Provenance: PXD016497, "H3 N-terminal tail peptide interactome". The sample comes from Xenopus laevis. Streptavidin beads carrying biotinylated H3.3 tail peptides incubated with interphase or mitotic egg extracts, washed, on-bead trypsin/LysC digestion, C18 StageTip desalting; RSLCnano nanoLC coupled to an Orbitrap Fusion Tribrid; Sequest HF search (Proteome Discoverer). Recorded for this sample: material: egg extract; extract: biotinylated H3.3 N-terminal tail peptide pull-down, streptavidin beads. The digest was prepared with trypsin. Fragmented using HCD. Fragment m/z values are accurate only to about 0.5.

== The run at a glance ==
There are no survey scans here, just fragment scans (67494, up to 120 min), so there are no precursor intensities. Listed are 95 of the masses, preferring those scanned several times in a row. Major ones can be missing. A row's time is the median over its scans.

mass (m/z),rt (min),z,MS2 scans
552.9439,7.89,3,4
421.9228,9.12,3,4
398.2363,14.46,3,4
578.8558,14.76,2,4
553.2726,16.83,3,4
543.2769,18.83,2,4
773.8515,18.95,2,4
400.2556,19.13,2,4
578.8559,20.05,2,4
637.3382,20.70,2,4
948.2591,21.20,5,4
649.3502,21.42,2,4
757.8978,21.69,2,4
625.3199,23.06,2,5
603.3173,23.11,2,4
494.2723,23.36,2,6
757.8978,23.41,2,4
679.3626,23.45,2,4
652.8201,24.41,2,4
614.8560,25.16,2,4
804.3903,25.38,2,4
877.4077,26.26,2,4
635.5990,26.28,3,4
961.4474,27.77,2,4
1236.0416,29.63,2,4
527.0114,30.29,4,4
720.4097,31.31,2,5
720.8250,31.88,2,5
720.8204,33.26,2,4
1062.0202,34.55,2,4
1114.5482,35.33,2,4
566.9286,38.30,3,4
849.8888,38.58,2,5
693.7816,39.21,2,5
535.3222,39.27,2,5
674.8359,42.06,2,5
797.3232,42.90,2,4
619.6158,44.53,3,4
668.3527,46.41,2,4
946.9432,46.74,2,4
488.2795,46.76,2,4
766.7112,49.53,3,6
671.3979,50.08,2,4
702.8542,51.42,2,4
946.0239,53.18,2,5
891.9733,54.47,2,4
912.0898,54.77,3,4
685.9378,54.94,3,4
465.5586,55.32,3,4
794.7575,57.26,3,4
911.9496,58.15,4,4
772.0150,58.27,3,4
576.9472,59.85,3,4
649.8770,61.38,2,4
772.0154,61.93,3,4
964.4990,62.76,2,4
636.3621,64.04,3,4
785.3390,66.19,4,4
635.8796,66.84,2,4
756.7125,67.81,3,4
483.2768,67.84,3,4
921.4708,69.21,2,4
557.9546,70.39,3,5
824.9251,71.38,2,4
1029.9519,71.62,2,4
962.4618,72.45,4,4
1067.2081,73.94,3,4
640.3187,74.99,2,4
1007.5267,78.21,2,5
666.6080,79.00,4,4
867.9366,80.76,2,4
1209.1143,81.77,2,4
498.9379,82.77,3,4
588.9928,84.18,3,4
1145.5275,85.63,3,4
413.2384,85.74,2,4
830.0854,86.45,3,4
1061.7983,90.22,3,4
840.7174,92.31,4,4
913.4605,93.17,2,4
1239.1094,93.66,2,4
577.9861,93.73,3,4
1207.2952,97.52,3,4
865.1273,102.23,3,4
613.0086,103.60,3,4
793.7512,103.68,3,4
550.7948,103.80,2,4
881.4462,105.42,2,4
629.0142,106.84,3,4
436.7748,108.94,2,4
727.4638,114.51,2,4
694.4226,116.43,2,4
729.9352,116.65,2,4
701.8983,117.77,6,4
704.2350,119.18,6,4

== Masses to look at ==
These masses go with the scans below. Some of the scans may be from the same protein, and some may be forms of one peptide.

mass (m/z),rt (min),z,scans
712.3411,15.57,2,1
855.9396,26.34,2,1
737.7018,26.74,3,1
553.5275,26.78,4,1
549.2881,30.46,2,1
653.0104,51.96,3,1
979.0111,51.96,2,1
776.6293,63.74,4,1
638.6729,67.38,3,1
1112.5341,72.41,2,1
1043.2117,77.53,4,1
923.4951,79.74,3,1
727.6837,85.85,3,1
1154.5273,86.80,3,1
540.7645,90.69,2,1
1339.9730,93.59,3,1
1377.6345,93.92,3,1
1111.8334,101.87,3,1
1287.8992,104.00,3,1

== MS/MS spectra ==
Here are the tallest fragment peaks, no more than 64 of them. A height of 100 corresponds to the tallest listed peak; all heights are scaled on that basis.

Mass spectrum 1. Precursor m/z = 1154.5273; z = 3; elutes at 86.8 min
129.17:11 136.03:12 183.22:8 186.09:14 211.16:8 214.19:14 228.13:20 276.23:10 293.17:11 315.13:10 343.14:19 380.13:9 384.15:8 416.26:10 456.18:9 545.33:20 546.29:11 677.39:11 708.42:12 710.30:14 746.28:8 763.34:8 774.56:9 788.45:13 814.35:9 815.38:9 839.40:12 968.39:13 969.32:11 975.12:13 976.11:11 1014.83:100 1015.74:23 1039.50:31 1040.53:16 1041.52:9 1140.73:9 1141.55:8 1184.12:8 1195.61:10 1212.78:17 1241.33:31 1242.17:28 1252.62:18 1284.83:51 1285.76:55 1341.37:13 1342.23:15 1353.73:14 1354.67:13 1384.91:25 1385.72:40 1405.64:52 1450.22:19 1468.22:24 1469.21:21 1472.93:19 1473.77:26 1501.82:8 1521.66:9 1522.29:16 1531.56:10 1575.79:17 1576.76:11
Call: LNSSYESLSGGSTTEGFEDFTGGVAEMYELRK [confident]
Labelled peaks: 129.17 [y1-H2O], 136.03 [imm. Y], 211.16 [b2-NH3], 228.13 [b2], 315.13 [b3], 384.15 [b4-H2O], 416.26 [y3], 545.33 [y4], 708.42 [y5], 763.34 [b7-H2O], 839.40 [y6], 968.39 [y7], 975.12 [y17(2+)], 1014.83 [y28-H2O(3+)], 1039.50 [y8], 1040.53 [y8 M+1], 1140.73 [y20(2+)], 1184.12 [y21(2+)], 1195.61 [y10], 1212.78 [y22(2+)], 1241.33 [y23(2+)], 1252.62 [y11], 1284.83 [y24(2+)], 1341.37 [y25(2+)], 1353.73 [y12], 1354.67 [y12 M+1], 1384.91 [y26(2+)], 1450.22 [b28-H2O(2+)], 1521.66 [y28-H2O(2+)]

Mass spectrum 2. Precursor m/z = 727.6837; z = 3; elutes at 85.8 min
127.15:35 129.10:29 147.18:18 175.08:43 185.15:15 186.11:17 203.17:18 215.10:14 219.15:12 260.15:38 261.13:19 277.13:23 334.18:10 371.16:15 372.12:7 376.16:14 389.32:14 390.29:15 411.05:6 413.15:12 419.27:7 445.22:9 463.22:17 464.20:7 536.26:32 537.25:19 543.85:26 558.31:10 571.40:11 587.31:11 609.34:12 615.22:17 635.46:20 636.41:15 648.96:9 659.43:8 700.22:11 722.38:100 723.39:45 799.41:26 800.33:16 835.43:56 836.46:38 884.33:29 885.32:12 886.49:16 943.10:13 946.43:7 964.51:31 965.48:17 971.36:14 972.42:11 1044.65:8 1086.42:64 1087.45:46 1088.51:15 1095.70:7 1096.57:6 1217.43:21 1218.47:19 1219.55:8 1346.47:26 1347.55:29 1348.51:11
Call: AMFQHLAGDDMEISVFELK [confident]
Labelled peaks: 129.10 [y1-H2O], 147.18 [y1], 175.08 [a2], 203.17 [b2], 260.15 [y2], 371.16 [y3-H2O], 389.32 [y3], 536.26 [y4], 543.85 [b10(2+)], 609.34 [b11(2+)], 615.22 [b5], 635.46 [y5], 722.38 [y6], 723.39 [y6 M+1], 799.41 [b7], 800.33 [b7 M+1], 835.43 [y7], 836.46 [y7 M+1], 946.43 [y8-H2O], 964.51 [y8], 965.48 [y8 M+1], 971.36 [b9], 1086.42 [b10], 1087.45 [b10 M+1], 1095.70 [y9], 1217.43 [b11], 1218.47 [b11 M+1], 1346.47 [b12]

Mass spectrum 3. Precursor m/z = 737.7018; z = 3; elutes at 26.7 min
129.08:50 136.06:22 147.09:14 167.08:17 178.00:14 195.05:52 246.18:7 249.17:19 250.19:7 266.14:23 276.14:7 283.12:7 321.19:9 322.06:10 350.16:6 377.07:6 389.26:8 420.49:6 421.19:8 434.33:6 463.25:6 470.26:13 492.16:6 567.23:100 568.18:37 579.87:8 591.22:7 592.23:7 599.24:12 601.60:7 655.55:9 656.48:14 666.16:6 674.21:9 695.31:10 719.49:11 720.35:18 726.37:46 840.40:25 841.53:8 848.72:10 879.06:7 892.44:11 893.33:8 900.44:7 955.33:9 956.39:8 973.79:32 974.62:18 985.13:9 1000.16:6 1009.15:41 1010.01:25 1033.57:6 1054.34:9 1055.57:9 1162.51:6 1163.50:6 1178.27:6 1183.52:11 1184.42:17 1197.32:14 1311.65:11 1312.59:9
Call: GHAYSVTALKEVDYRGGMEK [confident]
Labelled peaks: 129.08 [y1-H2O], 136.06 [imm. Y], 147.09 [y1], 167.08 [a2], 195.05 [b2], 266.14 [b3], 276.14 [y2], 389.26 [y3-H2O or y10-H2O(3+)], 421.19 [y7(2+)], 592.23 [y10(2+)], 656.48 [y11(2+)], 840.40 [y7], 841.53 [y7 M+1], 848.72 [y15(2+)], 892.44 [y16(2+)], 900.44 [b9], 955.33 [y8], 973.79 [y17(2+)], 1000.16 [y18-H2O(2+)], 1009.15 [y18(2+)], 1054.34 [y9], 1183.52 [y10], 1311.65 [y11], 1312.59 [y11 M+1]

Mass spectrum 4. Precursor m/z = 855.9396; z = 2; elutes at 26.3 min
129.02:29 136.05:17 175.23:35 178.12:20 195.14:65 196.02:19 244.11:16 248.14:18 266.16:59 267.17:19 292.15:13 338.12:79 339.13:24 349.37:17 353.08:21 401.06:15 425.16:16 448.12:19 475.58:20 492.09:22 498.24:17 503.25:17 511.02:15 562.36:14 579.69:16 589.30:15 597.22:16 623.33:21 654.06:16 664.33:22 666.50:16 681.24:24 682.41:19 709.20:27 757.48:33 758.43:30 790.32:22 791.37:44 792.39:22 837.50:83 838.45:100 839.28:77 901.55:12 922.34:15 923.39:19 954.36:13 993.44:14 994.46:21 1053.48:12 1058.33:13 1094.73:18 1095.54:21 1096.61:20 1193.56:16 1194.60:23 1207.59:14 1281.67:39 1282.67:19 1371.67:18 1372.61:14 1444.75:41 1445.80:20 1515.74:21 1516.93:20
Call: GHAYSVTALKEVDYR isolated at M+2 [confident]
Labelled peaks: 136.05 [imm. Y], 175.23 [y1], 195.14 [b2], 248.14 [b3-H2O], 266.16 [b3], 338.12 [y2], 498.24 [b5-H2O], 597.22 [b6-H2O], 664.33 [y5-NH3], 681.24 [y5], 791.37 [y6-H2O], 792.39 [y6-H2O M+1], 922.34 [y7], 993.44 [y8], 1094.73 [y9], 1193.56 [y10], 1371.67 [b13], 1372.61 [b13 M+1]

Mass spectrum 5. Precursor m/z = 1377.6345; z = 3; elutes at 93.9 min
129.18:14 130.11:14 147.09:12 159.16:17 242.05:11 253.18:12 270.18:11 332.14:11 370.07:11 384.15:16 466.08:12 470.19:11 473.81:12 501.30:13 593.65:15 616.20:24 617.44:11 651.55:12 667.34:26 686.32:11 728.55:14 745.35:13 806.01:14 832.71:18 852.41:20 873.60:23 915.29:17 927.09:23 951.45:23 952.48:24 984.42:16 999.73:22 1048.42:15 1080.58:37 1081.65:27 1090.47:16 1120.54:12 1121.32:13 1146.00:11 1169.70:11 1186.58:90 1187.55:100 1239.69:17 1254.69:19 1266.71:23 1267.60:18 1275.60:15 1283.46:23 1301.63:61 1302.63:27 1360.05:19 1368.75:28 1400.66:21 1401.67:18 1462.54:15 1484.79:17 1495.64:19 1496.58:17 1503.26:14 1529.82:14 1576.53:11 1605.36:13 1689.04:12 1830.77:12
Call: IRNPWGQVEWTGAWSDNSSEWNEVDPSEQEDLQLK isolated at M+1 [fairly confident]
Labelled peaks: 147.09 [y1], 159.16 [imm. W], 253.18 [b2-NH3], 270.18 [b2], 384.15 [b3], 501.30 [y4], 616.20 [y5], 651.55 [y11(2+)], 667.34 [b5], 745.35 [y6], 852.41 [b7], 951.45 [b8], 984.42 [y8-H2O], 999.73 [b17(2+)], 1080.58 [b9], 1081.65 [b9 M+1], 1186.58 [y10], 1266.71 [b10], 1267.60 [b10 M+1], 1301.63 [y11], 1302.63 [y11 M+1], 1400.66 [y12], 1401.67 [y12 M+1], 1495.64 [b13], 1496.58 [b13 M+1], 1529.82 [y13]

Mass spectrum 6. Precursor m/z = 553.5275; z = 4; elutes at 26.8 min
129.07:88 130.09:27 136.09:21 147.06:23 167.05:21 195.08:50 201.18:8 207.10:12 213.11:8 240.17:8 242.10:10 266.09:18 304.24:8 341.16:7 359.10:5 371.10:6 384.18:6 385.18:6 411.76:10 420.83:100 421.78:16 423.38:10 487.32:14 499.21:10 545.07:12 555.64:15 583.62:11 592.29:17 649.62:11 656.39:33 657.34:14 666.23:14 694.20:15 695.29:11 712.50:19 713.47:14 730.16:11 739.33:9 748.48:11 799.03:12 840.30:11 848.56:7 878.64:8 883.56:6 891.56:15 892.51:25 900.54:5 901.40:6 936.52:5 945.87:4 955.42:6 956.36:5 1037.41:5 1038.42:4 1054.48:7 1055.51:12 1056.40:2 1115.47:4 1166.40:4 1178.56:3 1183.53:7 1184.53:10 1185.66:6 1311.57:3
Same neutral mass as scan 3, in a different charge state and at about the same time. The peaks in common include scan 3's y7(2+), y8, y9, y10, y10(2+), y11, y11(2+) and y15(2+).
Call: GHAYSVTALKEVDYRGGMEK [confident]
Labelled peaks: 129.07 [y1-H2O], 136.09 [imm. Y], 147.06 [y1], 167.05 [a2], 195.08 [b2], 266.09 [b3], 420.83 [y7(2+)], 592.29 [y10(2+)], 649.62 [y17(3+)], 656.39 [y11(2+)], 739.33 [y13-H2O(2+)], 748.48 [y13(2+)], 799.03 [y14(2+)], 840.30 [y7], 848.56 [y15(2+)], 900.54 [b9], 955.42 [y8], 1037.41 [y9-NH3], 1038.42 [y9-NH3 M+1], 1054.48 [y9], 1166.40 [y10-NH3], 1183.53 [y10], 1311.57 [y11]

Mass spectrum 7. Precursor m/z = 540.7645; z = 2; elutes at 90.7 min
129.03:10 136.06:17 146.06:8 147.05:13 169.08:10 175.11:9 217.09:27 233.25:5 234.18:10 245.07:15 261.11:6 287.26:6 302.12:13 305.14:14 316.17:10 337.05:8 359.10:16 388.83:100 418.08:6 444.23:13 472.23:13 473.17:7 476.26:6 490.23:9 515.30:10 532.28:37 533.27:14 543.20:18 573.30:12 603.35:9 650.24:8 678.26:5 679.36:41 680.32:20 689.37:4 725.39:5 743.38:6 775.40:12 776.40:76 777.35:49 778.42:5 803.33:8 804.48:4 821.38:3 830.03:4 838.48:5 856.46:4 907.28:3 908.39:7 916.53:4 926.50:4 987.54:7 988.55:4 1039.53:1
Call: [+42.0106]-MMPFGGIASK [confident]
Labelled peaks: 129.03 [y1-H2O], 146.06 [a1], 147.05 [y1], 217.09 [y2-NH3], 234.18 [y2], 305.14 [y3 or b2], 388.83 [y8(2+)], 515.30 [y6-NH3], 532.28 [y6], 533.27 [y6 M+1], 679.36 [y7], 680.32 [y7 M+1], 776.40 [y8], 777.35 [y8 M+1], 916.53 [b9-H2O]

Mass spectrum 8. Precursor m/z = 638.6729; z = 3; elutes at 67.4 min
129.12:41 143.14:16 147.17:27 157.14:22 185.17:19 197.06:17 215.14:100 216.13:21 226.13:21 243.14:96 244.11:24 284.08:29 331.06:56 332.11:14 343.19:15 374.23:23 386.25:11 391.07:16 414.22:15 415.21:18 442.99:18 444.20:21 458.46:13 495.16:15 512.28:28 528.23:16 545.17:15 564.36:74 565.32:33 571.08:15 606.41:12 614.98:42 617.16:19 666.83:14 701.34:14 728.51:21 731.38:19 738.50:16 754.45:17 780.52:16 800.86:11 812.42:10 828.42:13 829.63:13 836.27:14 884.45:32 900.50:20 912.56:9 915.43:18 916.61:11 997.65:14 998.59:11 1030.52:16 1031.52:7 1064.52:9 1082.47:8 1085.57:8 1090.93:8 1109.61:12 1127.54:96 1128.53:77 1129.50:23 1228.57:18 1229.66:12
Call: LEICNLTPDALNKDGLGK [confident]
Labelled peaks: 129.12 [y1-H2O], 147.17 [y1], 215.14 [a2], 243.14 [b2], 374.23 [y4], 458.46 [y9(2+)], 564.36 [y11(2+)], 614.98 [y12(2+)], 728.51 [y14(2+)], 731.38 [y7], 884.45 [b8 or b17(2+)], 915.43 [y9], 916.61 [y9 M+1], 1030.52 [y10], 1031.52 [y10 M+1], 1109.61 [y11-H2O], 1127.54 [y11], 1128.53 [y11 M+1], 1228.57 [y12], 1229.66 [y12 M+1]

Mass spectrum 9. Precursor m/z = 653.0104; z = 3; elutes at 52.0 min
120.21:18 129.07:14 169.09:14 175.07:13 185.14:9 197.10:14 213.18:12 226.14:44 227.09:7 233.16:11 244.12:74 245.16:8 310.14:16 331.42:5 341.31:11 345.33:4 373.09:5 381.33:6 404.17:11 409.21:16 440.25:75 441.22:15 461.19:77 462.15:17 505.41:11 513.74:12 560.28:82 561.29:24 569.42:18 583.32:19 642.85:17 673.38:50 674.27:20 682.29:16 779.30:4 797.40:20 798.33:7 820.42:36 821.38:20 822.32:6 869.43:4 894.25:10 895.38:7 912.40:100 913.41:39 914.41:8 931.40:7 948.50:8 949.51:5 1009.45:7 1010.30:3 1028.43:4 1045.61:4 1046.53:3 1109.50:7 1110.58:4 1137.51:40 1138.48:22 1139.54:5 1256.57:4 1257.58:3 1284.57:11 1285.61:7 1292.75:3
Call: RPSEIVDDPQFIVGGATR [confident]
Labelled peaks: 120.21 [imm. F], 129.07 [a1], 175.07 [y1], 226.14 [a2], 404.17 [y4], 461.19 [y5], 462.15 [y5 M+1], 505.41 [b9(2+)], 560.28 [y6], 561.29 [y6 M+1], 569.42 [b10(2+)], 583.32 [b5], 642.85 [b11(2+)], 673.38 [y7], 674.27 [y7 M+1], 682.29 [b6], 779.30 [b7-H2O], 797.40 [b7], 798.33 [b7 M+1], 820.42 [y8], 821.38 [y8 M+1], 912.40 [b8], 913.41 [b8 M+1], 948.50 [y9], 949.51 [y9 M+1], 1009.45 [b9], 1010.30 [b9 M+1], 1045.61 [y10], 1046.53 [y10 M+1], 1137.51 [b10], 1138.48 [b10 M+1], 1284.57 [b11], 1285.61 [b11 M+1]

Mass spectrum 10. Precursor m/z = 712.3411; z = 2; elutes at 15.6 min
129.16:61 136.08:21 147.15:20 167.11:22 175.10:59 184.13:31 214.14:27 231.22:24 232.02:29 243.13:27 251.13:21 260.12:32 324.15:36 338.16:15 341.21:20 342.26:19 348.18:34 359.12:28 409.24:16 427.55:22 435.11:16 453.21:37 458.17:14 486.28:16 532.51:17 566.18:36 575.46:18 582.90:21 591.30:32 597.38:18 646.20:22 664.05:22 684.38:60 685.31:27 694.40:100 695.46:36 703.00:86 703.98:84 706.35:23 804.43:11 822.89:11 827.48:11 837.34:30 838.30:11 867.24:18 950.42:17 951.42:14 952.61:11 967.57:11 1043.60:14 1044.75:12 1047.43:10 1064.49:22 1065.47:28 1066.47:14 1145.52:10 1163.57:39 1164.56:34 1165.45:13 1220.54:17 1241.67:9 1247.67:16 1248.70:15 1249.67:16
Call: QMVNLMDKDGSGK isolated at M+1 [fairly confident]; or MQVNLMDKDGSGK isolated at M+1 [doubtful]
Labelled peaks (top candidate): 129.16 [y1-H2O], 147.15 [y1], 232.02 [a2], 243.13 [b2-NH3], 260.12 [b2], 341.21 [b3-H2O], 348.18 [y4], 359.12 [b3], 591.30 [y6], 703.00 [p-H2O(2+)], 706.35 [y7], 837.34 [y8], 838.30 [y8 M+1], 950.42 [y9], 1047.43 [y10-NH3], 1064.49 [y10], 1145.52 [y11-H2O], 1163.57 [y11], 1164.56 [y11 M+1]

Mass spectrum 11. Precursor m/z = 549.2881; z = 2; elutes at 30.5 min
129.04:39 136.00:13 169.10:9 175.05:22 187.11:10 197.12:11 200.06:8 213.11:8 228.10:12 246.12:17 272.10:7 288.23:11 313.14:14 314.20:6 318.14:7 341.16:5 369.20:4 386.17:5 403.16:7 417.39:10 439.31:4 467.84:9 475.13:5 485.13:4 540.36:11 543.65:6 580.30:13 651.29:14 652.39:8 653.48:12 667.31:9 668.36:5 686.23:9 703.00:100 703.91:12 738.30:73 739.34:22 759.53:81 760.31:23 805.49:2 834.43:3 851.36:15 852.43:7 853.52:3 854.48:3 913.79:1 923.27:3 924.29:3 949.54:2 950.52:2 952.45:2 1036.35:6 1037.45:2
Call: SGTISAYELR isolated at M+1 [confident]
Labelled peaks: 136.00 [imm. Y], 175.05 [y1], 228.10 [b3-H2O], 246.12 [b3], 288.23 [y2], 341.16 [b4-H2O], 417.39 [y7-H2O(2+) or y3], 467.84 [y8-H2O(2+)], 580.30 [y4], 651.29 [y5], 738.30 [y6], 739.34 [y6 M+1], 834.43 [y7-NH3], 851.36 [y7], 852.43 [y7 M+1], 952.45 [y8]

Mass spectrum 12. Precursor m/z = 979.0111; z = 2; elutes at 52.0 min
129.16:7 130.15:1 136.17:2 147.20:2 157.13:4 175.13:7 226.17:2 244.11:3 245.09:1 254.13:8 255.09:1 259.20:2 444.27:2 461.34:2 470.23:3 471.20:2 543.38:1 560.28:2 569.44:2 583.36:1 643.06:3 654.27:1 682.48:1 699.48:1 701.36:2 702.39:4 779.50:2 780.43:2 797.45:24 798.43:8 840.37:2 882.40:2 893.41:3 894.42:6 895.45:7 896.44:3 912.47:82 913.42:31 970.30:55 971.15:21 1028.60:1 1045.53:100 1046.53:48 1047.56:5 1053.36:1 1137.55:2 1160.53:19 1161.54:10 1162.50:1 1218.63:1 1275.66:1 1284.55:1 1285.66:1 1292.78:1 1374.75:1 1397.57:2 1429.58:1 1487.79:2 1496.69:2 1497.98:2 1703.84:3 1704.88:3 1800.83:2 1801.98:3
The same neutral mass as scan 9, in a different charge state and at about the same time. Shared peaks include that scan's b7, b8, b10, b10(2+), y1, y6 and y10.
Call: RPSEIVDDPQFIVGGATR [confident]
Labelled peaks: 129.16 [a1], 157.13 [y1-H2O], 175.13 [y1], 226.17 [a2], 254.13 [b2], 470.23 [b4], 560.28 [y6], 569.44 [b10(2+)], 780.43 [b7-NH3], 797.45 [b7], 798.43 [b7 M+1], 894.42 [b8-H2O], 895.45 [b8-NH3], 896.44 [b8-NH3 M+1], 912.47 [b8], 913.42 [b8 M+1], 970.30 [p-H2O(2+)], 1045.53 [y10], 1046.53 [y10 M+1], 1137.55 [b10], 1160.53 [y11], 1161.54 [y11 M+1], 1397.57 [b12], 1703.84 [y16], 1704.88 [y16 M+1]

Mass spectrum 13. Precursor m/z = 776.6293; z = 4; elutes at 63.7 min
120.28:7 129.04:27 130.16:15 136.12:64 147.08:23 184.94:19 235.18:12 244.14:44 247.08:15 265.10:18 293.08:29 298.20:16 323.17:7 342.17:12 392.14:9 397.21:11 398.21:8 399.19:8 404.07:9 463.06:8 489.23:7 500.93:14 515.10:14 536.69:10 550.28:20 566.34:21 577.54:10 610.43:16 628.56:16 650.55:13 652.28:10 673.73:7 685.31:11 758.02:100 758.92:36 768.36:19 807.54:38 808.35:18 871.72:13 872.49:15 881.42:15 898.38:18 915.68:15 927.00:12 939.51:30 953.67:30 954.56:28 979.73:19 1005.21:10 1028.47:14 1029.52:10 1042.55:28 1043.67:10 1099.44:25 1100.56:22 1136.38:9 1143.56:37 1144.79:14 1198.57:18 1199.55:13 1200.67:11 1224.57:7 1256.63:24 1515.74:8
Call: AGQDTHTIGFAVYEVPDEFKGCQNVHLK [confident]
Labelled peaks: 129.04 [b2 or y1-H2O], 136.12 [imm. Y], 147.08 [y1], 397.21 [y3], 550.28 [b11(2+)], 610.43 [y5], 758.02 [y13(2+)], 807.54 [y14(2+)], 881.42 [b9], 898.38 [y8], 953.67 [y16(2+)], 1028.47 [b10], 1029.52 [b10 M+1], 1099.44 [b11], 1100.56 [b11 M+1], 1198.57 [b12], 1199.55 [b12 M+1]

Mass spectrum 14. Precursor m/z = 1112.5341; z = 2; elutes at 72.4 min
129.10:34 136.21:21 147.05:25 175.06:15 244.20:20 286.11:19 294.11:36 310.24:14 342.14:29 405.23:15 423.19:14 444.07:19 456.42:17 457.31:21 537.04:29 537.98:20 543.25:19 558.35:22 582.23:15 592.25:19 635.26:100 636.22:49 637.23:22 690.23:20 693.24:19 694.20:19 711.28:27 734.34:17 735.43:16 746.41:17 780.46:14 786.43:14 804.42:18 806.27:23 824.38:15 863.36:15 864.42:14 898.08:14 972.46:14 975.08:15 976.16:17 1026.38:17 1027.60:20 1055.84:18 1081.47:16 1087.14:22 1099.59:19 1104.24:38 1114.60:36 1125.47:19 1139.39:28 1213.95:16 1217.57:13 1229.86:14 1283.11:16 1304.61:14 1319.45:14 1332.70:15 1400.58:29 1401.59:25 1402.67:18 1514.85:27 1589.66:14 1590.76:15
Call: AGQDTHTIGFAVYEVPDEFK [confident]
Labelled peaks: 129.10 [b2 or y1-H2O], 147.05 [y1], 294.11 [y2], 405.23 [y3-H2O], 423.19 [y3], 582.23 [a6], 592.25 [b6-H2O], 635.26 [y5], 636.22 [y5 M+1], 693.24 [b7-H2O], 694.20 [b7-NH3], 711.28 [b7], 734.34 [y6], 806.27 [b8-H2O], 824.38 [b8], 863.36 [y7 or b9-H2O], 1026.38 [y8], 1081.47 [b11-H2O], 1099.59 [b11], 1125.47 [y9], 1400.58 [y12], 1401.59 [y12 M+1], 1589.66 [b15], 1590.76 [b15 M+1]

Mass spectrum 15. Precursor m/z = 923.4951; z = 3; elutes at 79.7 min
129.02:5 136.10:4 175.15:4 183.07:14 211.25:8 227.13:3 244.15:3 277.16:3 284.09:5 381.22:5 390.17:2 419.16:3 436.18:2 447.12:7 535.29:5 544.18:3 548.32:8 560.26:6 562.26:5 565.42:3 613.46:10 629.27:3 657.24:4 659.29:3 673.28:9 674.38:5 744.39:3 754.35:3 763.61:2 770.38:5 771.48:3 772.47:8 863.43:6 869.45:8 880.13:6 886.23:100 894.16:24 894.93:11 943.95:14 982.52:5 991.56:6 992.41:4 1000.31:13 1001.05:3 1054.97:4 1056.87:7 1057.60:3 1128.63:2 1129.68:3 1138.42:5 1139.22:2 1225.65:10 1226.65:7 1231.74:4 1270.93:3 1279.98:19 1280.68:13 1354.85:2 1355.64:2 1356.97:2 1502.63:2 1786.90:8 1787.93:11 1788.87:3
Call: LPPGEYIIVPSTFEPHKEADFIIR [confident]
Labelled peaks: 136.10 [imm. Y], 175.15 [y1], 183.07 [a2 or b4(2+)], 211.25 [b2], 548.32 [y4], 613.46 [y10(2+)], 657.24 [b6], 770.38 [b7], 771.48 [b7 M+1], 772.47 [b14(2+)], 863.43 [y7], 886.23 [y23(3+)], 894.16 [y15(2+)], 943.95 [y16(2+)], 982.52 [b9], 991.56 [y8], 992.41 [y8 M+1], 1000.31 [y17(2+)], 1128.63 [y9], 1225.65 [y10], 1226.65 [y10 M+1], 1279.98 [y22(2+)], 1354.85 [y11], 1786.90 [y15], 1787.93 [y15 M+1]

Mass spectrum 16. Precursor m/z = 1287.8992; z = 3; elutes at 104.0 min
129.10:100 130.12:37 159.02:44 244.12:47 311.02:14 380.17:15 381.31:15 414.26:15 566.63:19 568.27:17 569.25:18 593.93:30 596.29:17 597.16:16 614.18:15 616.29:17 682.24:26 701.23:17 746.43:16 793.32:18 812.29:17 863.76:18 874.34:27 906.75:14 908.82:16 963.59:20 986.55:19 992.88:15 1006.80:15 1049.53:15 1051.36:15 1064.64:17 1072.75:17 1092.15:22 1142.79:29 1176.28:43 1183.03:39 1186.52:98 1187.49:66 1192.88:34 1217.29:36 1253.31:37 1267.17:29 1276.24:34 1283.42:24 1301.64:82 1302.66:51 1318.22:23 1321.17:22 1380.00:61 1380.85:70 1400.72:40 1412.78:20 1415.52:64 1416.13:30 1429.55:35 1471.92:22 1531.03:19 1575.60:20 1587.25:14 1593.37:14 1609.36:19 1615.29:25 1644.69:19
Call: NPWGQVEWTGAWSDNSSEWNEVDPSEQEDLQ[+0.9840]LK [doubtful]; or NPWGQVEWTGAWSDNSSEWN[+0.9840]EVDPSEQEDLQLK [doubtful]; or NPWGQVEWTGAWSDNSSEWNEVDPSEQ[+0.9840]EDLQLK [doubtful]; or NPWGQVEWTGAWSDN[+0.9840]SSEWNEVDPSEQEDLQLK [doubtful]
Labelled peaks (top candidate): 129.10 [y1-H2O], 159.02 [imm. W], 380.17 [b3-H2O], 682.24 [b6], 701.23 [y12(2+)], 746.43 [y6], 793.32 [b7-H2O], 874.34 [y7], 908.82 [b16(2+)], 1412.78 [b12], 1644.69 [y14]

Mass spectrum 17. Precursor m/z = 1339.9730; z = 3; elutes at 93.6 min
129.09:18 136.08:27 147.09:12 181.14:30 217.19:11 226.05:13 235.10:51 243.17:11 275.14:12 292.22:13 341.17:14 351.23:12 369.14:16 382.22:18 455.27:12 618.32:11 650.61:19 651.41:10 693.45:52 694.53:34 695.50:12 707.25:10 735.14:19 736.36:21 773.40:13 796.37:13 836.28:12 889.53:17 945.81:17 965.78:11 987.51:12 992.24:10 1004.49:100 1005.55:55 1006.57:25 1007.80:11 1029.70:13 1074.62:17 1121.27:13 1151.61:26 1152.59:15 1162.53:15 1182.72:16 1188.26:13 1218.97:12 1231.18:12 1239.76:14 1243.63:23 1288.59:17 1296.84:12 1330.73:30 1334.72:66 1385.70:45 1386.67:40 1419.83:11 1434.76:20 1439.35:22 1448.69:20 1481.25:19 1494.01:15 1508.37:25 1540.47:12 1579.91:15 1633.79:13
Call: YQNQDYESLKQQCLESGILFEDPHFPATPSSLGFK isolated at M+1 [leaning]; or YQN[+0.9840]QDYESLKQQCLESGILFEDPHFPATPSSLGFK [doubtful]
Labelled peaks (top candidate): 129.09 [y1-H2O], 136.08 [imm. Y], 147.09 [y1], 275.14 [b2-NH3], 292.22 [b2], 351.23 [y3], 693.45 [y13(2+)], 836.28 [y8], 945.81 [y17(2+)], 987.51 [y10-NH3], 1004.49 [y10], 1005.55 [y10 M+1], 1121.27 [b19(2+)], 1151.61 [y11], 1152.59 [y11 M+1], 1288.59 [y12], 1385.70 [y13], 1386.67 [y13 M+1]

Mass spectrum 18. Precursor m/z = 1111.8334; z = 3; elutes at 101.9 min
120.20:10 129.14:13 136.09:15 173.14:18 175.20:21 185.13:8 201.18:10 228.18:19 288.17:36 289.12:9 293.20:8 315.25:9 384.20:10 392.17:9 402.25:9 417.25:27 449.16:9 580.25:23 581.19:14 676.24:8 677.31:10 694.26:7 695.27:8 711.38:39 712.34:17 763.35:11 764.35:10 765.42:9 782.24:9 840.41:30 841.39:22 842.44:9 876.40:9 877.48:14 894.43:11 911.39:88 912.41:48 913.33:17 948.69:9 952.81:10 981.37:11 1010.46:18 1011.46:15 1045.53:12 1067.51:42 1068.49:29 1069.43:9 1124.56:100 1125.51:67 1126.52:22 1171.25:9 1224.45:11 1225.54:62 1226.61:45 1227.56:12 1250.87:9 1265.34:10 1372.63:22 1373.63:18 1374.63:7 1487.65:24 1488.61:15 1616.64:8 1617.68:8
Compared with scan 1, this peptide measures about 128.08 Da lighter. Shared peaks include scan 1's b2 and b3. Moved by the same mass: that scan's y3 to 288.17 (y2 here), y4 to 417.25 (y3 here), y5 to 580.25 (y4 here), y6 to 711.38 (y5 here), y7 to 840.41 (y6 here).
Call: LNSSYESLSGGSTTEGFEDFTGGVAEMYELR [confident]
Labelled peaks: 120.20 [imm. F], 136.09 [imm. Y], 175.20 [y1], 228.18 [b2], 288.17 [y2], 315.25 [b3], 384.20 [b4-H2O], 402.25 [b4], 417.25 [y3], 580.25 [y4], 676.24 [b6-H2O], 677.31 [b6-NH3], 711.38 [y5], 712.34 [y5 M+1], 763.35 [b7-H2O], 840.41 [y6], 876.40 [b8-H2O], 894.43 [b8], 911.39 [y7], 912.41 [y7 M+1], 981.37 [b9 or b19(2+)], 1010.46 [y8], 1067.51 [y9], 1068.49 [y9 M+1], 1124.56 [y10], 1125.51 [y10 M+1], 1225.54 [y11], 1226.61 [y11 M+1], 1372.63 [y12], 1373.63 [y12 M+1], 1487.65 [y13], 1488.61 [y13 M+1], 1616.64 [y14], 1617.68 [y14 M+1]

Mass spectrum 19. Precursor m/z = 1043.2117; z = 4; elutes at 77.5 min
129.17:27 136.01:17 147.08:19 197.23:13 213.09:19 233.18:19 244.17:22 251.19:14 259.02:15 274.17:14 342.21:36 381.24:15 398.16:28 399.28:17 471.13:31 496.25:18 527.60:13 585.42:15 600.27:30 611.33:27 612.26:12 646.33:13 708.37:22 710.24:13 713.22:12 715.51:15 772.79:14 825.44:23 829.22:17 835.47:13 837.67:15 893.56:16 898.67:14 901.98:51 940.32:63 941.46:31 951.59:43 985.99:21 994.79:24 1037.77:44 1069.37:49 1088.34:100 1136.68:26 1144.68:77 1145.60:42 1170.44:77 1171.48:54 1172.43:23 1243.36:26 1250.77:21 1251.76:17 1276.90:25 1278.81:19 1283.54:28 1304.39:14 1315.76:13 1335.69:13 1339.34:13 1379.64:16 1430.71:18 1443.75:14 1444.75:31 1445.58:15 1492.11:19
Call: IFTEKHSDTQELDEEVSADLPDEEELTEDDVDDSFK [confident]
Labelled peaks: 129.17 [y1-H2O], 147.08 [y1], 233.18 [a2], 381.24 [y3], 496.25 [y4], 611.33 [y5], 612.26 [y5 M+1], 710.24 [y6], 715.51 [b12(2+)], 772.79 [b13(2+)], 825.44 [b7-H2O or y7], 837.67 [b14(2+)], 893.56 [y15(2+)], 901.98 [b15(2+)], 940.32 [y8], 941.46 [y8 M+1], 951.59 [b16(2+)], 1069.37 [y9], 1088.34 [b19(2+)], 1144.68 [b20(2+)], 1170.44 [y10], 1171.48 [y10 M+1], 1250.77 [b22(2+)], 1283.54 [y11], 1379.64 [b24(2+)]

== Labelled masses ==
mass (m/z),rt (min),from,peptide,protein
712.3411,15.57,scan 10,QMVNLMDKDGSGK isolated at M+1,capn11.L
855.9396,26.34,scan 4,GHAYSVTALKEVDYR isolated at M+2,capn11.L
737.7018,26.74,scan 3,GHAYSVTALKEVDYRGGMEK,capn11.L
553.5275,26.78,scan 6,GHAYSVTALKEVDYRGGMEK,capn11.L
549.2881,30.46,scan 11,SGTISAYELR isolated at M+1,capn11.L
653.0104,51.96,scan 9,RPSEIVDDPQFIVGGATR,capn11.L
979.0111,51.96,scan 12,RPSEIVDDPQFIVGGATR,capn11.L
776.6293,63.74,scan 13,AGQDTHTIGFAVYEVPDEFKGCQNVHLK,capn11.L
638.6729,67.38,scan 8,LEICNLTPDALNKDGLGK,capn11.L
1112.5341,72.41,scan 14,AGQDTHTIGFAVYEVPDEFK,capn11.L
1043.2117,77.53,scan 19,IFTEKHSDTQELDEEVSADLPDEEELTEDDVDDSFK,capn11.L
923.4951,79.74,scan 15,LPPGEYIIVPSTFEPHKEADFIIR,capn11.L
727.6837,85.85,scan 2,AMFQHLAGDDMEISVFELK,capn11.L
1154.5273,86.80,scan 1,LNSSYESLSGGSTTEGFEDFTGGVAEMYELRK,capn11.L
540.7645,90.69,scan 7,[+42.0106]-MMPFGGIASK,capn11.L
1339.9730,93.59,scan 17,YQNQDYESLKQQCLESGILFEDPHFPATPSSLGFK isolated at M+1 (uncertain),capn11.L
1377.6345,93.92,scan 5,IRNPWGQVEWTGAWSDNSSEWNEVDPSEQEDLQLK isolated at M+1,capn11.L
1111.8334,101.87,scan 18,LNSSYESLSGGSTTEGFEDFTGGVAEMYELR,capn11.L
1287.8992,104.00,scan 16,NPWGQVEWTGAWSDNSSEWNEVDPSEQEDLQ[+0.9840]LK (only a guess),"capn11.L, if the peptide is right"

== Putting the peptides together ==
- Scans 1, 2, 3, 4, 5, 6, 7, 8, 9, 10, 11, 12, 13, 14, 15, 17, 18 and 19: 16 peptides of Calpain-1 catalytic subunit (capn11.L, Q6PAF2). These scans cover residues 1-10, 30-64, 80-97, 191-222, 264-283, 287-321, 341-358, 425-452, 480-558, 583-595 and 623-632 of its 704 residues. Scan 16 may belong here too.